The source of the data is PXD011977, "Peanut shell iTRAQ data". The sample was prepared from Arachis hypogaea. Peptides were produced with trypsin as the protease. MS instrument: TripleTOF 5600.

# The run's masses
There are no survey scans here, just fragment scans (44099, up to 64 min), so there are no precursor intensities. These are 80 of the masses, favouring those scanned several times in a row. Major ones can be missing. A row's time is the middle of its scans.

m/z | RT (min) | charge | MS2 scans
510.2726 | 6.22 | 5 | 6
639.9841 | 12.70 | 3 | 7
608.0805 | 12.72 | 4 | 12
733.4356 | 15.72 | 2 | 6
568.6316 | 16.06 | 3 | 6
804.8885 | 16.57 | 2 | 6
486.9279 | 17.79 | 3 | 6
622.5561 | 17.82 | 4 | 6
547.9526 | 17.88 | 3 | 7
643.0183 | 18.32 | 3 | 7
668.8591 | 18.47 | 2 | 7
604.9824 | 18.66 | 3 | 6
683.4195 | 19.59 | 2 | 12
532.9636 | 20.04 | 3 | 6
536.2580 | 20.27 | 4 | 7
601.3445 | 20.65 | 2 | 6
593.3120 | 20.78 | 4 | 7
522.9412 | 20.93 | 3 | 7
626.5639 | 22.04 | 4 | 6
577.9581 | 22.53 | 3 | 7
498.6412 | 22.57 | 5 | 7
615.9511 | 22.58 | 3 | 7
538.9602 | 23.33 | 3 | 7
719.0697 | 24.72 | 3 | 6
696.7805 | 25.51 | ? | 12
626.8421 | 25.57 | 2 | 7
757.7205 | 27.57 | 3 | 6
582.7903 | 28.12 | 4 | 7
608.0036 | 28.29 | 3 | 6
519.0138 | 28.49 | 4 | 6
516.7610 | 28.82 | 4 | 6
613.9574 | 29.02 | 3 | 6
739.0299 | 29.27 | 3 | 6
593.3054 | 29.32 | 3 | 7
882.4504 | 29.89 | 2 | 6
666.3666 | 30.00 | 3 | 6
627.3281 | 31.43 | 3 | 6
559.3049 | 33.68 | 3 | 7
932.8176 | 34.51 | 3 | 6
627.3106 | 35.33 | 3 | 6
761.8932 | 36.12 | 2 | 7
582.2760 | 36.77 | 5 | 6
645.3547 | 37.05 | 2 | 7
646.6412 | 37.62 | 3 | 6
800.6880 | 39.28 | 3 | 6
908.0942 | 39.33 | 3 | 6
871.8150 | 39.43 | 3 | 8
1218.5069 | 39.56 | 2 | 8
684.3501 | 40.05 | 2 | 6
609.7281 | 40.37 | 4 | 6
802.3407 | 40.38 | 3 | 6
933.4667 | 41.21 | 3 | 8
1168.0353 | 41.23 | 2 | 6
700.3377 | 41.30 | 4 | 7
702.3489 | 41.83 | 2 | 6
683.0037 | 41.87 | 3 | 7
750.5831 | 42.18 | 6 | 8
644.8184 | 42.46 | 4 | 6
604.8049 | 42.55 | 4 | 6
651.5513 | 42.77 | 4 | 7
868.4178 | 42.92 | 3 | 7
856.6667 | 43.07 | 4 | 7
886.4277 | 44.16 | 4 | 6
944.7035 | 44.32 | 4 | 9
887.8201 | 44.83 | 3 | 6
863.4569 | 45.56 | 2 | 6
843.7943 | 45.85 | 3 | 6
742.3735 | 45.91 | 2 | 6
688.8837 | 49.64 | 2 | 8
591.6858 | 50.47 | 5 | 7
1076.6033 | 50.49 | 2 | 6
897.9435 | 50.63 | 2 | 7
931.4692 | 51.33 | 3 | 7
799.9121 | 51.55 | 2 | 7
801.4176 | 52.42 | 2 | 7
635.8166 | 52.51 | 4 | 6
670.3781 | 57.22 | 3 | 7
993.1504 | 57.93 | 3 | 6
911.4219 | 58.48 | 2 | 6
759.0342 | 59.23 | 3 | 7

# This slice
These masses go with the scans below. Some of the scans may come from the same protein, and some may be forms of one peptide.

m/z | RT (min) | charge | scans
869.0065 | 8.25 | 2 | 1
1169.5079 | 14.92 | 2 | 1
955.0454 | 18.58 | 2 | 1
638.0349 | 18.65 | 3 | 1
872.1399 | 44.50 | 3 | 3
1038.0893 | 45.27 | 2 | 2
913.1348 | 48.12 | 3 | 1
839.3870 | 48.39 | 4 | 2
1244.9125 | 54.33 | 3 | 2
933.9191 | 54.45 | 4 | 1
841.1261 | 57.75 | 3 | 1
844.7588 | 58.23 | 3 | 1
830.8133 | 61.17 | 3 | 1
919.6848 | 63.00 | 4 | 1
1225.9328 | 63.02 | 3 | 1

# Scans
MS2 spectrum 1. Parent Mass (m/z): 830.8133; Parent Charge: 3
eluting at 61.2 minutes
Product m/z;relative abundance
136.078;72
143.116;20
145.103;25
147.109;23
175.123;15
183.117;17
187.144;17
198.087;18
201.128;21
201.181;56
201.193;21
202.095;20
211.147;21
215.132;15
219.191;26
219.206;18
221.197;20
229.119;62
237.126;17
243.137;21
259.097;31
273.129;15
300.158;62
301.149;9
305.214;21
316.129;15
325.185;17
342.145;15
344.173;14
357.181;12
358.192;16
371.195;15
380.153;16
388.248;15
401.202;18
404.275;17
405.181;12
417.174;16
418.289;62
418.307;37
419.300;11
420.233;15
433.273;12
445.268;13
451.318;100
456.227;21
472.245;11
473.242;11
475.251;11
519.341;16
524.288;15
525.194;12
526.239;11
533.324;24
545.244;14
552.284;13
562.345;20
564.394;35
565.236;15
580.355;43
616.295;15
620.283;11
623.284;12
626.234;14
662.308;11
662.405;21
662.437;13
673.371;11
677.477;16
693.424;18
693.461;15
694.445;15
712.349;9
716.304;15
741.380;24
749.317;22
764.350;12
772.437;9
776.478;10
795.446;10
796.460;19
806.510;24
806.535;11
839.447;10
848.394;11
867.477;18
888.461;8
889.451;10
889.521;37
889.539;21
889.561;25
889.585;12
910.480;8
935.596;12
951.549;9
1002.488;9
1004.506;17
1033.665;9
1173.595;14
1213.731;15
Fragment assignments: y1 = 451.32; y2 = 564.39; y3 = 677.48; y4 = 806.54; y6 = 1033.67; b1 = 418.29; b3 = 662.41; b5 = 889.54; b8 = 1213.73
Suggested sequence: [iTRAQ8plex]-LPFLNPLNMLQVEILK[iTRAQ8plex]
Certainty: probable, 90%
Protein: phosphoenolpyruvate carboxylase (Ahy_A09g041379, A0A445BCL2)

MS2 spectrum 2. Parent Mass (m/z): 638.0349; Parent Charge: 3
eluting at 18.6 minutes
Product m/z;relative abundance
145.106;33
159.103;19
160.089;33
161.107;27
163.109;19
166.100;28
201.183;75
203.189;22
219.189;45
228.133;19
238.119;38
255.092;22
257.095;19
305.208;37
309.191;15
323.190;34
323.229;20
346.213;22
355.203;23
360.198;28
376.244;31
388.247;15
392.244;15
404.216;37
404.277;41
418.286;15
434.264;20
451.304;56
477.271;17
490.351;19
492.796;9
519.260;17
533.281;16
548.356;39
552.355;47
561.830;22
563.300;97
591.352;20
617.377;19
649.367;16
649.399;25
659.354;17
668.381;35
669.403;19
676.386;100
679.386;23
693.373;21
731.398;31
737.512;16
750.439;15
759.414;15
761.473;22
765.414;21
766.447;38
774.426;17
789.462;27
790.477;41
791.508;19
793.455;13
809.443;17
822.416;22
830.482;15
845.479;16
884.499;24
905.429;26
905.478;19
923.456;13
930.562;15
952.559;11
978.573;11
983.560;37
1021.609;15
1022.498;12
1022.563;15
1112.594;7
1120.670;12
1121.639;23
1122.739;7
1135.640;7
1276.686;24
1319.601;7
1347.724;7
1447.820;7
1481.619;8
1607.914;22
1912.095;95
Fragment assignments: y1 = 451.30; y2 = 552.36; y4 = 766.45; y8 = 1120.67; y9(2+) = 617.38; b1 = 392.24; b3 = 563.30; b4 = 676.39; b5 = 789.46; y3-18 = 649.37; y12-18(2+) = 750.44; b4-17 = 659.35; a5 = 761.47; tag ion = 305.21
Suggested sequence: [iTRAQ8plex]-SGNILPGTVVDTK[iTRAQ8plex] as its M+3 isotope
Certainty: secure, 99%
Protein: Protein argonaute (Ahy_B03g068595, A0A445AA76)

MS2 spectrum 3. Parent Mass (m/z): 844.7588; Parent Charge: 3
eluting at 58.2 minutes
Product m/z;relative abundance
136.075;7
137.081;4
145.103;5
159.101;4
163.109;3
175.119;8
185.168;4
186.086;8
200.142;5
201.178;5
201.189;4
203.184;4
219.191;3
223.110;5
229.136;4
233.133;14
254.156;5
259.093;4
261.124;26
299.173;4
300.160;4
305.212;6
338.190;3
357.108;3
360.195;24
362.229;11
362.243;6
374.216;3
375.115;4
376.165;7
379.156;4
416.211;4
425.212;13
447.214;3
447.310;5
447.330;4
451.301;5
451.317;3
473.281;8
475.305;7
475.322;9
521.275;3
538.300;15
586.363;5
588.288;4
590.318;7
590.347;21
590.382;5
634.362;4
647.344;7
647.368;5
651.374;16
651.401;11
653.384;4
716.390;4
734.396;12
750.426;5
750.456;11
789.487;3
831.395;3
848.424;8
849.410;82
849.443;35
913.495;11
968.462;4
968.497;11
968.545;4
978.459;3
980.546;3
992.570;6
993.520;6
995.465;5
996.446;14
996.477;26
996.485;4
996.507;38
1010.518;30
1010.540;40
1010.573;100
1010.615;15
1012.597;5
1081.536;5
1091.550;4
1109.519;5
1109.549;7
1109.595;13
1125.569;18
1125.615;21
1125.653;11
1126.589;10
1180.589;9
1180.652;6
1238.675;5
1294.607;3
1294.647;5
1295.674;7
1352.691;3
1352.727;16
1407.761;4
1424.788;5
Fragment assignments: y1 = 175.12; y3 = 425.21; y4 = 538.30; y5 = 651.37; y6 = 750.46; y8 = 1010.57; y9 = 1125.62; y10 = 1238.68; y11 = 1352.73; b1 = 362.23; b2 = 475.32; b3 = 590.35; b4 = 647.37; b5 = 734.40; b6 = 849.41; b7 = 996.49; b8 = 1109.60; b10 = 1294.65; b11 = 1407.76; y4-17 = 521.28; y5-17 = 634.36; y8-18 = 992.57; b5-18 = 716.39; b8-18 = 1091.55; a2 = 447.33; a7 = 968.50; int. LAN = 299.17; int. PYV = 360.20; int. DGSD = 375.12; int. PYVIL = 586.36; Imm-Y = 136.08; tag ion = 305.21
Suggested sequence: [iTRAQ8plex]-GLDGSDFLANIDPYVILSYR
Certainty: secure, 99%
Protein: C2 domain-containing protein (Ahy_B02g058041, A0A445ADP2)

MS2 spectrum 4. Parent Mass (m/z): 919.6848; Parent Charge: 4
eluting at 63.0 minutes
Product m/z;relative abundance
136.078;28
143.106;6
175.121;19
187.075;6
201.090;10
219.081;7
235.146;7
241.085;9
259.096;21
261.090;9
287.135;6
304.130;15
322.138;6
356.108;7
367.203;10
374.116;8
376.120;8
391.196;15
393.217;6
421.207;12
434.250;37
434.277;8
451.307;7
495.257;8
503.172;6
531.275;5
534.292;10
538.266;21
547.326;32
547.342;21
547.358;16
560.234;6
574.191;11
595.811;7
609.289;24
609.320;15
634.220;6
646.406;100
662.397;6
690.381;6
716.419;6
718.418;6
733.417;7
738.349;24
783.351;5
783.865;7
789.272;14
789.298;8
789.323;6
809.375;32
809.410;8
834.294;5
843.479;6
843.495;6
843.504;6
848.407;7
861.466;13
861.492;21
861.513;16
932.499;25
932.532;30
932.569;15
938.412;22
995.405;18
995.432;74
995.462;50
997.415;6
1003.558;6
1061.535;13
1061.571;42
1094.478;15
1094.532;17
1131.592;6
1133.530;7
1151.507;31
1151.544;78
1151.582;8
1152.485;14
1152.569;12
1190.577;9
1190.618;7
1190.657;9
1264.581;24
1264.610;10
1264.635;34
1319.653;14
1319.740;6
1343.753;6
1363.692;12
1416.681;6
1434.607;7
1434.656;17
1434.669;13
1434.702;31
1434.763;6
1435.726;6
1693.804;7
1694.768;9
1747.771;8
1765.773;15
Fragment assignments: y1 = 175.12; y3 = 391.20; y4 = 538.27; y5 = 609.29; y6 = 738.35; y7 = 809.38; y8 = 938.41; y9 = 995.43; y10 = 1094.53; y11 = 1151.54; y12 = 1264.61; y13 = 1363.69; b1 = 434.25; b2 = 547.34; b3 = 646.41; b5 = 861.49; b6 = 932.53; b7 = 1061.57; b8 = 1190.62; b9 = 1319.65; b10 = 1434.70; b12 = 1694.77; y2-17 = 287.14; y11-18 = 1133.53; b5-18 = 843.50; b10-18 = 1416.68; b13-18 = 1747.77; int. ME = 261.09; int. GTY-18 = 304.13; int. GTY = 322.14; int. EED-18 = 356.11; int. EED = 374.12; int. GTYV = 421.21; Imm-Y = 136.08
Suggested sequence: [iTRAQ8plex]-ELVSQAEEEDMEALLGTYVIGVGEAEAFSER
Certainty: secure, 99%
Protein: Exocyst complex component Sec3 PIP2-binding N-terminal domain-containing protein (Ahy_B06g086057, A0A444YWN3)

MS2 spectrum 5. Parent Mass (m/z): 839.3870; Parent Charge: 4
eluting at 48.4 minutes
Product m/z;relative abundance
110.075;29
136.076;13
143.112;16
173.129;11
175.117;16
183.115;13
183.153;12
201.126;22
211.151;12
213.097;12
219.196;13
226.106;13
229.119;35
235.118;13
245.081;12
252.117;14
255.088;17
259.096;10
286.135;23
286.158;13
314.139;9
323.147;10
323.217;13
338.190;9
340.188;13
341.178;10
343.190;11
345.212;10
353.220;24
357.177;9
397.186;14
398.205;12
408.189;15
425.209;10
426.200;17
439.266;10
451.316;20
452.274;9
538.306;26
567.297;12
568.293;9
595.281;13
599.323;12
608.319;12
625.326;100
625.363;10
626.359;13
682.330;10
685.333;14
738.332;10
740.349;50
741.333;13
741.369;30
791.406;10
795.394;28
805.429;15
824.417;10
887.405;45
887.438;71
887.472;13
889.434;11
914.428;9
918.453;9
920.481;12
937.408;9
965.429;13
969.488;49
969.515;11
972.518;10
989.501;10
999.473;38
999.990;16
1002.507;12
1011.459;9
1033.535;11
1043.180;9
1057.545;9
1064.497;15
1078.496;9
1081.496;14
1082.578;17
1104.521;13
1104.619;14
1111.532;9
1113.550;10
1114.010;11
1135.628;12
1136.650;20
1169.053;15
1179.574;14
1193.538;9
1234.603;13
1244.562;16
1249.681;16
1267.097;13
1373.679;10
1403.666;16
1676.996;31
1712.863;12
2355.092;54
Fragment assignments: y1 = 175.12; y3 = 425.21; y4 = 538.31; y5 = 625.33; y6 = 740.35; y7 = 887.44; y10 = 1244.56; b2 = 229.12; b3 = 286.14; b10 = 1033.54; b19(2+) = 999.47; b21(2+) = 1113.55; b22 = 2355.09; b23(2+) = 1234.60; y3-17 = 408.19; y9-18 = 1111.53; b21-18(2+) = 1104.52; b22-18(2+) = 1169.05; a2 = 201.13; int. DGLA = 357.18; int. PIEVE = 568.29; Imm-Y = 136.08
Suggested sequence: LDGLAESHPIEVEVNHAGEIDEIFDSISYR
Certainty: probable, 90%
Protein: Aminopeptidase (Ahy_A07g033251, A0A445C8Y0)

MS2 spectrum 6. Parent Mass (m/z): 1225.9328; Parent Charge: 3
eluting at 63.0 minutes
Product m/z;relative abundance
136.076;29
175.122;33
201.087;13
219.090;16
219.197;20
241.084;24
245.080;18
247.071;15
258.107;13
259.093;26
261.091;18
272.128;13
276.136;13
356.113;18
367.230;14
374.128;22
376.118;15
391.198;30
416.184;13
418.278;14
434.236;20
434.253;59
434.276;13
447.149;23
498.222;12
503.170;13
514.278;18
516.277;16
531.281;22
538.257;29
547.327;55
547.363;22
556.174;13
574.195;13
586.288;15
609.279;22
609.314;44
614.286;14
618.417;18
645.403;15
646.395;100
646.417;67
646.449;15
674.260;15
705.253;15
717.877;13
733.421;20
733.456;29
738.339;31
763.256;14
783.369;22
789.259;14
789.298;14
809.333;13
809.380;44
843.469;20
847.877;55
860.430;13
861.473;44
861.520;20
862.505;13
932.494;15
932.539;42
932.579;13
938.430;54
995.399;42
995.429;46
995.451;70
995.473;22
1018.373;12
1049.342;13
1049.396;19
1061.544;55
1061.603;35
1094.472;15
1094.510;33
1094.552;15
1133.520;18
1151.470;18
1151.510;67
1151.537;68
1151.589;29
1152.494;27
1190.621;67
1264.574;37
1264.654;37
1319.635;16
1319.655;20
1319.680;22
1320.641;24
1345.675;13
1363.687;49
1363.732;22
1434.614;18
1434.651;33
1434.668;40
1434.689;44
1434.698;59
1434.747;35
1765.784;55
Same neutral mass as scan 4, at another charge and at about the same time. The peaks in common include scan 4's y4, y6, y7, y8, y9, y10, y11 and y13.
Fragment assignments: y1 = 175.12; y3 = 391.20; y4 = 538.26; y6 = 738.34; y7 = 809.38; y8 = 938.43; y9 = 995.45; y9(2+) = 498.22; y10 = 1094.51; y11 = 1151.54; y13 = 1363.69; b1 = 434.25; b3 = 646.42; b6 = 932.54; b8 = 1190.62; b9 = 1319.66; b10 = 1434.69; b13 = 1765.78; y11-18 = 1133.52; y13-18 = 1345.68; a3 = 618.42; int. GEA = 258.11; int. EDM = 376.12; Imm-Y = 136.08
Suggested sequence: [iTRAQ8plex]-ELVSQAEEEDMEALLGTYVIGVGEAEAFSER
Certainty: secure, 99%
Protein: Exocyst complex component Sec3 PIP2-binding N-terminal domain-containing protein (Ahy_B06g086057, A0A444YWN3)

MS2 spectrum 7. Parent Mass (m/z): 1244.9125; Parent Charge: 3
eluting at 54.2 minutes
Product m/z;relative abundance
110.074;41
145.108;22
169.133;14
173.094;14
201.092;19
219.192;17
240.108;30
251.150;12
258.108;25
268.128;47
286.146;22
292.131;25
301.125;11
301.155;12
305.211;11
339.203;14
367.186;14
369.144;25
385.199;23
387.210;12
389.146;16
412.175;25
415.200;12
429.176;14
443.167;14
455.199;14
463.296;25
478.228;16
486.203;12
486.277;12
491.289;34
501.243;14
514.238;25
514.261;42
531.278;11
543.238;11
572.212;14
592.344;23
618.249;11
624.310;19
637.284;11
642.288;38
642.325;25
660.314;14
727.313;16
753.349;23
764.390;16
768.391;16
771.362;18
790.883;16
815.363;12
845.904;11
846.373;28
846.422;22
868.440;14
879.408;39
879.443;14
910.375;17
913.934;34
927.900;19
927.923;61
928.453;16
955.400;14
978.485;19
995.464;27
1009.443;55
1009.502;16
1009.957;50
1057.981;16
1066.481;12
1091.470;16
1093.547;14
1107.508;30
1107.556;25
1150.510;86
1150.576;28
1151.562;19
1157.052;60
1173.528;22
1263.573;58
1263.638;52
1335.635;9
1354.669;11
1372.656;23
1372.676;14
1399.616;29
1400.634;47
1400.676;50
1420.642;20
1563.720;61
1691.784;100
Fragment assignments: y14 = 1420.64; b1 = 491.29; b2 = 592.34; b4 = 764.39; b5 = 879.41; b6 = 978.49; b8 = 1150.51; b9 = 1263.64; b10 = 1400.68; b11 = 1563.72; b12 = 1691.78; b13(2+) = 927.92; b14(2+) = 1009.44; b15(2+) = 1057.98; b16(2+) = 1107.51; b17(2+) = 1157.05; y4-18 = 301.16; a1 = 463.30; a10 = 1372.68; int. QEM = 389.15; int. YQYY = 618.25; Imm-H = 110.07; tag ion = 305.21
Suggested sequence: [iTRAQ8plex]-WTGDDVGDLHYQYYPVVPSTVEQEMAEATGA
Certainty: probable, 90%
Protein: proteasome endopeptidase complex (Ahy_A08g041240, A0A445C227)

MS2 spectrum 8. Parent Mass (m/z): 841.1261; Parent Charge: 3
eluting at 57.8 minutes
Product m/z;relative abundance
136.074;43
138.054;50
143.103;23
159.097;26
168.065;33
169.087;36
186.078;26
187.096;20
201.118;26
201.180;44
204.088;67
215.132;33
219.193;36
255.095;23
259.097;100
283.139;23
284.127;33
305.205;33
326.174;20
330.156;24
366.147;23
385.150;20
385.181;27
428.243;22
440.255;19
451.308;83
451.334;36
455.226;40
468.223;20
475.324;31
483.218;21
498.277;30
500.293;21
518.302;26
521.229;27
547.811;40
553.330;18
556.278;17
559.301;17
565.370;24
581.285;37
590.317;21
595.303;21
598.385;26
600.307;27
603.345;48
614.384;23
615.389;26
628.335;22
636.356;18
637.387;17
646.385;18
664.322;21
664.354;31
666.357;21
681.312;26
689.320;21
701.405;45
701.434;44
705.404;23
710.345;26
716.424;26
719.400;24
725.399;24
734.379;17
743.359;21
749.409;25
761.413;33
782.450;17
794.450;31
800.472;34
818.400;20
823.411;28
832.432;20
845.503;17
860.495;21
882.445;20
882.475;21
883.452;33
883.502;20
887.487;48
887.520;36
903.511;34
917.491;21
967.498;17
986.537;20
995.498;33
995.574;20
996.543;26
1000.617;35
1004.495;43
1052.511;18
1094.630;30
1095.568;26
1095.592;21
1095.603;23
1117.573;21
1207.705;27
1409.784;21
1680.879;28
Fragment assignments: y2 = 614.38; y3 = 701.41; y4 = 800.47; y5 = 887.52; y6 = 1000.62; b4 = 719.40; b5 = 882.45; b7 = 1094.63; b8 = 1207.71; Imm-Y = 136.07
Suggested sequence: [iTRAQ8plex]-GEVEYIVLSNLISVSYK[iTRAQ8plex]
Certainty: probable, 90%
Protein: Aminopeptidase (Ahy_A07g033251, A0A445C8Y0)

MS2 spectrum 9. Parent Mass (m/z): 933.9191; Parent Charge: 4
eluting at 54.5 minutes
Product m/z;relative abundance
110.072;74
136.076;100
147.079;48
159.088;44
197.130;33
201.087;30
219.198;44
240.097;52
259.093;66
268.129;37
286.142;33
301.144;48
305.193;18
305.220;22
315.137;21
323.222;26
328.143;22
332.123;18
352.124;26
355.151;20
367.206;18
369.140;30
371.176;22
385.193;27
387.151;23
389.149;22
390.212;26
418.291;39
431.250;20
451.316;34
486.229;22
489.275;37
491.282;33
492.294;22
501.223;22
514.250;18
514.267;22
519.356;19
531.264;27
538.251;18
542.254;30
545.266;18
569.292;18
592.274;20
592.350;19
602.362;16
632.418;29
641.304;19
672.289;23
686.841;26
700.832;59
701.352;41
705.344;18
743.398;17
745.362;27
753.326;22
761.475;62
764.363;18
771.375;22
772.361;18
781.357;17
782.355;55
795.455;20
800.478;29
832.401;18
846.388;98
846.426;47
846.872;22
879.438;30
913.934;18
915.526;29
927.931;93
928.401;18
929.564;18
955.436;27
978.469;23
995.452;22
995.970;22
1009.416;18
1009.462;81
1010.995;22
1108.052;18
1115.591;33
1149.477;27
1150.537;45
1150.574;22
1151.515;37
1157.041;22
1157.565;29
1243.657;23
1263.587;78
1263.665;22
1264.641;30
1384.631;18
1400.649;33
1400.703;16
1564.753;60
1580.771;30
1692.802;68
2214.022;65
The same neutral mass as scan 7, in a different charge state and at about the same time. Shared peaks include that scan's b1, b2, b6, b10, b13(2+), b14(2+) and b17(2+).
Fragment assignments: b1 = 491.28; b2 = 592.35; b6 = 978.47; b8 = 1150.54; b9 = 1263.59; b10 = 1400.65; b10(2+) = 700.83; b11(2+) = 782.36; b12(2+) = 846.39; b13(2+) = 927.93; b14(2+) = 1009.46; b16 = 2214.02; b17(2+) = 1157.04; y4-18 = 301.14; y6-18 = 501.22; int. EMA = 332.12; Imm-H = 110.07; Imm-Y = 136.08; Imm-W = 159.09
Suggested sequence: [iTRAQ8plex]-WTGDDVGDLHYQYYPVVPSTVEQEMAEATGA
Certainty: probable, 90%
Protein: proteasome endopeptidase complex (Ahy_A08g041240, A0A445C227)

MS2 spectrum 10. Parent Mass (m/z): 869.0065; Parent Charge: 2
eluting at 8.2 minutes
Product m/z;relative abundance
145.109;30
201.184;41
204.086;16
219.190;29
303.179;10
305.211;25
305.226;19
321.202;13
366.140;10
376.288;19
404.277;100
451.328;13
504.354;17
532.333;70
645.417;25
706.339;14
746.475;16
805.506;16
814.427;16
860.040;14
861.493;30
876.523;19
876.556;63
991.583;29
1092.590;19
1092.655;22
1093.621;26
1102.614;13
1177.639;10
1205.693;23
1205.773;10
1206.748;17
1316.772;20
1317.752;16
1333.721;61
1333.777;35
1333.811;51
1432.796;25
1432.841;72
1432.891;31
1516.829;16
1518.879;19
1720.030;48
Fragment assignments: y4 = 805.51; y5 = 876.56; y6 = 991.58; y8 = 1205.69; y9 = 1333.78; b1 = 404.28; b2 = 532.33; b3 = 645.42; b4 = 746.48; b5 = 861.49; y9-17 = 1316.77; a1 = 376.29; a2 = 504.35; tag ion = 305.21
Suggested sequence: [iTRAQ8plex]-VQITDATK[iTRAQ8plex]PR
Certainty: secure, 99%
Protein: Alpha-xylosidase (Ahy_B05g076405, A0A444Z364)

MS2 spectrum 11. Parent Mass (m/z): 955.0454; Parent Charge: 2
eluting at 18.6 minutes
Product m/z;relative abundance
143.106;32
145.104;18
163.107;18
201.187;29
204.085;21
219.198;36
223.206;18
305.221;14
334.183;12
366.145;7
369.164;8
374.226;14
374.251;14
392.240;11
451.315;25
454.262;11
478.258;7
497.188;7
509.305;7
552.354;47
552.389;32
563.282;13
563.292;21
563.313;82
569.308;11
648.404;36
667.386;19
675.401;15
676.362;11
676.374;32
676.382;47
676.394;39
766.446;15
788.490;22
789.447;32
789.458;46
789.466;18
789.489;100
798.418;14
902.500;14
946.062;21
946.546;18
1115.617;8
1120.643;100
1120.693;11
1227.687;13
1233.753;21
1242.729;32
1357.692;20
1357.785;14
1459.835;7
Fragment assignments: y1 = 451.32; y2 = 552.35; y3 = 667.39; y4 = 766.45; y8 = 1120.64; y9 = 1233.75; b1 = 392.24; b3 = 563.31; b4 = 676.39; b5 = 789.47; b10 = 1242.73; b11 = 1357.79; prec-18(2+) = 946.06; prec-17(2+) = 946.55; int. PGTVV = 454.26
Suggested sequence: [iTRAQ8plex]-SGNILPGTVVDTK[iTRAQ8plex]
Certainty: secure, 99%
Protein: Protein argonaute (Ahy_B03g068595, A0A445AA76)

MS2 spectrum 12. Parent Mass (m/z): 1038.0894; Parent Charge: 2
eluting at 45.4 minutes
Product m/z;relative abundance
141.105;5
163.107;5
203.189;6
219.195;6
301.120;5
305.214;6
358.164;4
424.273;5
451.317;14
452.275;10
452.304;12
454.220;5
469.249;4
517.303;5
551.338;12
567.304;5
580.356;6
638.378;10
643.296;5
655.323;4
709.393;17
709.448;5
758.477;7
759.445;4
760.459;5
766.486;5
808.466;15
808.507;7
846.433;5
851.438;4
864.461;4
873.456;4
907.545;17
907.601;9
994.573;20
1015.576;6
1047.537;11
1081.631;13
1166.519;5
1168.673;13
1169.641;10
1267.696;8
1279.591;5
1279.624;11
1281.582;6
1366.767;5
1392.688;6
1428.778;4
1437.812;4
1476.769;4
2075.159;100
Fragment assignments: y1 = 451.32; y2 = 580.36; y7 = 1081.63; y8 = 1168.67; y9 = 1267.70; y10 = 1366.77; y11 = 1437.81; b1 = 452.28; b2 = 551.34; b3 = 638.38; b5 = 808.47; b6 = 907.55; b7 = 994.57
Suggested sequence: [iTRAQ8plex]-FVSAVVSPFASVEK[iTRAQ8plex]
Certainty: secure, 99%
Protein: Aminopeptidase (Ahy_A07g033251, A0A445C8Y0)

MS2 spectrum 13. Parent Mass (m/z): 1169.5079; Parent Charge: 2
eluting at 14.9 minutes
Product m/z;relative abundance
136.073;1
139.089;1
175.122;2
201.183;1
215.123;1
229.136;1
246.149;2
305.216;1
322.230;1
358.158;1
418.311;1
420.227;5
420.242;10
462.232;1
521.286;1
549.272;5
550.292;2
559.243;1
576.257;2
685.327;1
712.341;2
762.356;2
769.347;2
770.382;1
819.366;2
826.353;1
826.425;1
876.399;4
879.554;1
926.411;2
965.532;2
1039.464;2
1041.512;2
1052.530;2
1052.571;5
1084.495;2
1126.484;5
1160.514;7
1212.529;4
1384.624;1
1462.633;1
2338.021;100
Fragment assignments: y4 = 462.23; y6 = 762.36; y7 = 819.37; y8 = 876.40; y9 = 1039.46; y10 = 1126.48; b1 = 420.24; b3 = 712.34; b8 = 1212.53; b10 = 1462.63; y5-17 = 559.24; a2 = 521.29; prec-18(2+) = 1160.51; prec = 2338.02; Imm-Y = 136.07; tag ion = 305.22
Suggested sequence: [iTRAQ8plex]-DEYGGQEESYGGWNESAR
Certainty: secure, 99%
Protein: C2 domain-containing protein (Ahy_B02g058041, A0A445ADP2)

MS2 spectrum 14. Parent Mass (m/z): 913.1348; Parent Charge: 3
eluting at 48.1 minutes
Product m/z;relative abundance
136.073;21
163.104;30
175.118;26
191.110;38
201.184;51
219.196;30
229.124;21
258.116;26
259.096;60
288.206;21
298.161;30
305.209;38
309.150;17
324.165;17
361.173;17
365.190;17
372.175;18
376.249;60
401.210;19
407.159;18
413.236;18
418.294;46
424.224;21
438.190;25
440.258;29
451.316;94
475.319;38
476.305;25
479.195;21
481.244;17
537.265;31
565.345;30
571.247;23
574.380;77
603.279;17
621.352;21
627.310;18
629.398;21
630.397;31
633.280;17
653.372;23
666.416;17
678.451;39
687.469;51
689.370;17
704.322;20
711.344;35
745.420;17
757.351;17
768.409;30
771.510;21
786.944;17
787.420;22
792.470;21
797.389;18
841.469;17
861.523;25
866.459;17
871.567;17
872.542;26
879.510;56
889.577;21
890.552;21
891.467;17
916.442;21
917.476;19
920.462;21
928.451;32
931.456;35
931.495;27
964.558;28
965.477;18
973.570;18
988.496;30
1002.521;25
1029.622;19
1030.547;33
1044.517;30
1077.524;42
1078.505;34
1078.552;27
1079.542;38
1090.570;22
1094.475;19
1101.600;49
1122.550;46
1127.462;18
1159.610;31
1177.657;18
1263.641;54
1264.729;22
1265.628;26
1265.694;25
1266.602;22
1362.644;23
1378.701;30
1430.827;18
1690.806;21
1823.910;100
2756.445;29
Fragment assignments: y1 = 451.32; y4 = 768.41; y5 = 931.50; y7 = 1101.60; b1 = 418.29; b3 = 678.45; b5 = 879.51; b9 = 1177.66; y19-17(2+) = 1078.55; b5-18 = 861.52; Imm-Y = 136.07
Suggested sequence: [iTRAQ8plex]-LFINSPGGSVTAGMGIYDAMK[iTRAQ8plex]
Certainty: probable, 90%
Protein: ATP-dependent Clp protease proteolytic subunit (Ahy_A04g018417, A0A445DDN5)

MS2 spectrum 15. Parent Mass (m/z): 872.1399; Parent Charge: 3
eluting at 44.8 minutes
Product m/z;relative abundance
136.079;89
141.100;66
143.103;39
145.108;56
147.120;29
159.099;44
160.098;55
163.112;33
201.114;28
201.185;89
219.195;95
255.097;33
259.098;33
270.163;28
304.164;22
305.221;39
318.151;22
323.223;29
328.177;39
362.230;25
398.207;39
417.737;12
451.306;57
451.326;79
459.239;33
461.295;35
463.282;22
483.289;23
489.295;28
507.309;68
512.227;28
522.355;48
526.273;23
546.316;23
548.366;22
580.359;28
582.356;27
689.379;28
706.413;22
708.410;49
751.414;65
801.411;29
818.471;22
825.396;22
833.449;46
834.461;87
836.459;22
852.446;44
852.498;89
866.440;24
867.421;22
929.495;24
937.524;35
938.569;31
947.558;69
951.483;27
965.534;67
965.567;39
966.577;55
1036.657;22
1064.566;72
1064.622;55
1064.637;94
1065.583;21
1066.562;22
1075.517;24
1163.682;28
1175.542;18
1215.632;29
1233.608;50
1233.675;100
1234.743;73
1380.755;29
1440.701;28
Fragment assignments: y1 = 451.33; y2 = 522.36; y4 = 708.41; y6 = 937.52; y8 = 1065.58; y10 = 1233.68; y11 = 1380.76; b2 = 507.31; b4 = 751.41; b6 = 965.57; b7 = 1064.62; b8 = 1163.68; b9 = 1234.74; y5-18 = 818.47; b2-18 = 489.30; b5-18 = 834.46; b6-18 = 947.56; int. PAGAT = 398.21
Suggested sequence: [iTRAQ8plex]-TTPFTLVVAFPAGATQGEAK[iTRAQ8plex]
Certainty: secure, 99%
Protein: Alpha-xylosidase (Ahy_B05g076405, A0A444Z364)

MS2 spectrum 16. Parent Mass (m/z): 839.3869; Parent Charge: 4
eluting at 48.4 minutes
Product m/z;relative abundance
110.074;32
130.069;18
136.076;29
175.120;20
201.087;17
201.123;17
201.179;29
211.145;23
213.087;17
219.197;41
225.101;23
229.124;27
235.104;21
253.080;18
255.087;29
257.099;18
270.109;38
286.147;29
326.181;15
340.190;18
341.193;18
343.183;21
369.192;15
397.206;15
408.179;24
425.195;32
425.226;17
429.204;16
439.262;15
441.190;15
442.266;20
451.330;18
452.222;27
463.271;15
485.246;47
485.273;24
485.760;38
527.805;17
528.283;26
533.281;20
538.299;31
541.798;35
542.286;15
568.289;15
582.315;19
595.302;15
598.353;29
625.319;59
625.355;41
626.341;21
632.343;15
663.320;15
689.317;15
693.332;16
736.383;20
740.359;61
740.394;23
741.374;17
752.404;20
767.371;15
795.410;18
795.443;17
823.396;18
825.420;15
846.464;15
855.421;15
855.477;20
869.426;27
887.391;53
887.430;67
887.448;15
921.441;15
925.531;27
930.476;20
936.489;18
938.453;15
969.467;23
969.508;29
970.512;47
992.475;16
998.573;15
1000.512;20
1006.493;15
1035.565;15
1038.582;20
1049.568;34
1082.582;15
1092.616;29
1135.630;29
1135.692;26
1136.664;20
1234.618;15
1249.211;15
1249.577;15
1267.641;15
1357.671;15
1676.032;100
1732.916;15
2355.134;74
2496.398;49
The same precursor as scan 5 and at about the same time. Shared peaks include scan 5's b22, b23(2+), y1, y4, y6 and y7.
Fragment assignments: y1 = 175.12; y4 = 538.30; y6 = 740.36; y7 = 887.43; y8 = 1000.51; y11 = 1357.67; b8 = 823.40; b22 = 2355.13; b23(2+) = 1234.62; b28(3+) = 1006.49; y7-18 = 869.43; b14-18(2+) = 736.38; a2 = 201.12; int. PIE = 340.19; Imm-H = 110.07; Imm-Y = 136.08
Suggested sequence: LDGLAESHPIEVEVNHAGEIDEIFDSISYR
Certainty: probable, 90%
Protein: Aminopeptidase (Ahy_A07g033251, A0A445C8Y0)

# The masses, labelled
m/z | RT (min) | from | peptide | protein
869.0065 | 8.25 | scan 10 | [iTRAQ8plex]-VQITDATK[iTRAQ8plex]PR | Alpha-xylosidase (A0A444Z364)
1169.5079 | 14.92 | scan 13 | [iTRAQ8plex]-DEYGGQEESYGGWNESAR | C2 domain-containing protein (A0A445ADP2)
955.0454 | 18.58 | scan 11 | [iTRAQ8plex]-SGNILPGTVVDTK[iTRAQ8plex] | Protein argonaute (A0A445AA76)
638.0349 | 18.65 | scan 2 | [iTRAQ8plex]-SGNILPGTVVDTK[iTRAQ8plex] as its M+3 isotope | Protein argonaute (A0A445AA76)
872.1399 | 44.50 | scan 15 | [iTRAQ8plex]-TTPFTLVVAFPAGATQGEAK[iTRAQ8plex] | Alpha-xylosidase (A0A444Z364)
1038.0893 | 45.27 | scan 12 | [iTRAQ8plex]-FVSAVVSPFASVEK[iTRAQ8plex] | Aminopeptidase (A0A445C8Y0)
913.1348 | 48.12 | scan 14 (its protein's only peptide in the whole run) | [iTRAQ8plex]-LFINSPGGSVTAGMGIYDAMK[iTRAQ8plex] | ATP-dependent Clp protease proteolytic subunit (A0A445DDN5) (rests on one peptide)
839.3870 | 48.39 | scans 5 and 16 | LDGLAESHPIEVEVNHAGEIDEIFDSISYR | Aminopeptidase (A0A445C8Y0)
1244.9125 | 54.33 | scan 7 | [iTRAQ8plex]-WTGDDVGDLHYQYYPVVPSTVEQEMAEATGA | proteasome endopeptidase complex (A0A445C227)
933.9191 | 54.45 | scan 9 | [iTRAQ8plex]-WTGDDVGDLHYQYYPVVPSTVEQEMAEATGA | proteasome endopeptidase complex (A0A445C227)
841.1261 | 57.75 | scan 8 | [iTRAQ8plex]-GEVEYIVLSNLISVSYK[iTRAQ8plex] | Aminopeptidase (A0A445C8Y0)
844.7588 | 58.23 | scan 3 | [iTRAQ8plex]-GLDGSDFLANIDPYVILSYR | C2 domain-containing protein (A0A445ADP2)
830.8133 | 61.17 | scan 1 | [iTRAQ8plex]-LPFLNPLNMLQVEILK[iTRAQ8plex] | phosphoenolpyruvate carboxylase (A0A445BCL2)
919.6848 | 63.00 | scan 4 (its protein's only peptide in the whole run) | [iTRAQ8plex]-ELVSQAEEEDMEALLGTYVIGVGEAEAFSER | Exocyst complex component Sec3 PIP2-binding N-terminal domain-containing protein (A0A444YWN3) (rests on one peptide)
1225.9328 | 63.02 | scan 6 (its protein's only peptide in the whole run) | [iTRAQ8plex]-ELVSQAEEEDMEALLGTYVIGVGEAEAFSER | Exocyst complex component Sec3 PIP2-binding N-terminal domain-containing protein (A0A444YWN3) (rests on one peptide)

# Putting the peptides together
- Scans 3 and 13: 2 peptides of C2 domain-containing protein (Ahy_B02g058041, A0A445ADP2). These scans cover residues 15-34 and 132-149 of its 151 residues.
- Scans 5, 8, 12 and 16: 3 peptides of Aminopeptidase (Ahy_A07g033251, A0A445C8Y0). These scans cover residues 389-418, 624-640 and 833-846 of its 902 residues.
- Scans 10 and 15: 2 peptides of Alpha-xylosidase (Ahy_B05g076405, A0A444Z364). These scans cover residues 83-92 and 774-793 of its 919 residues.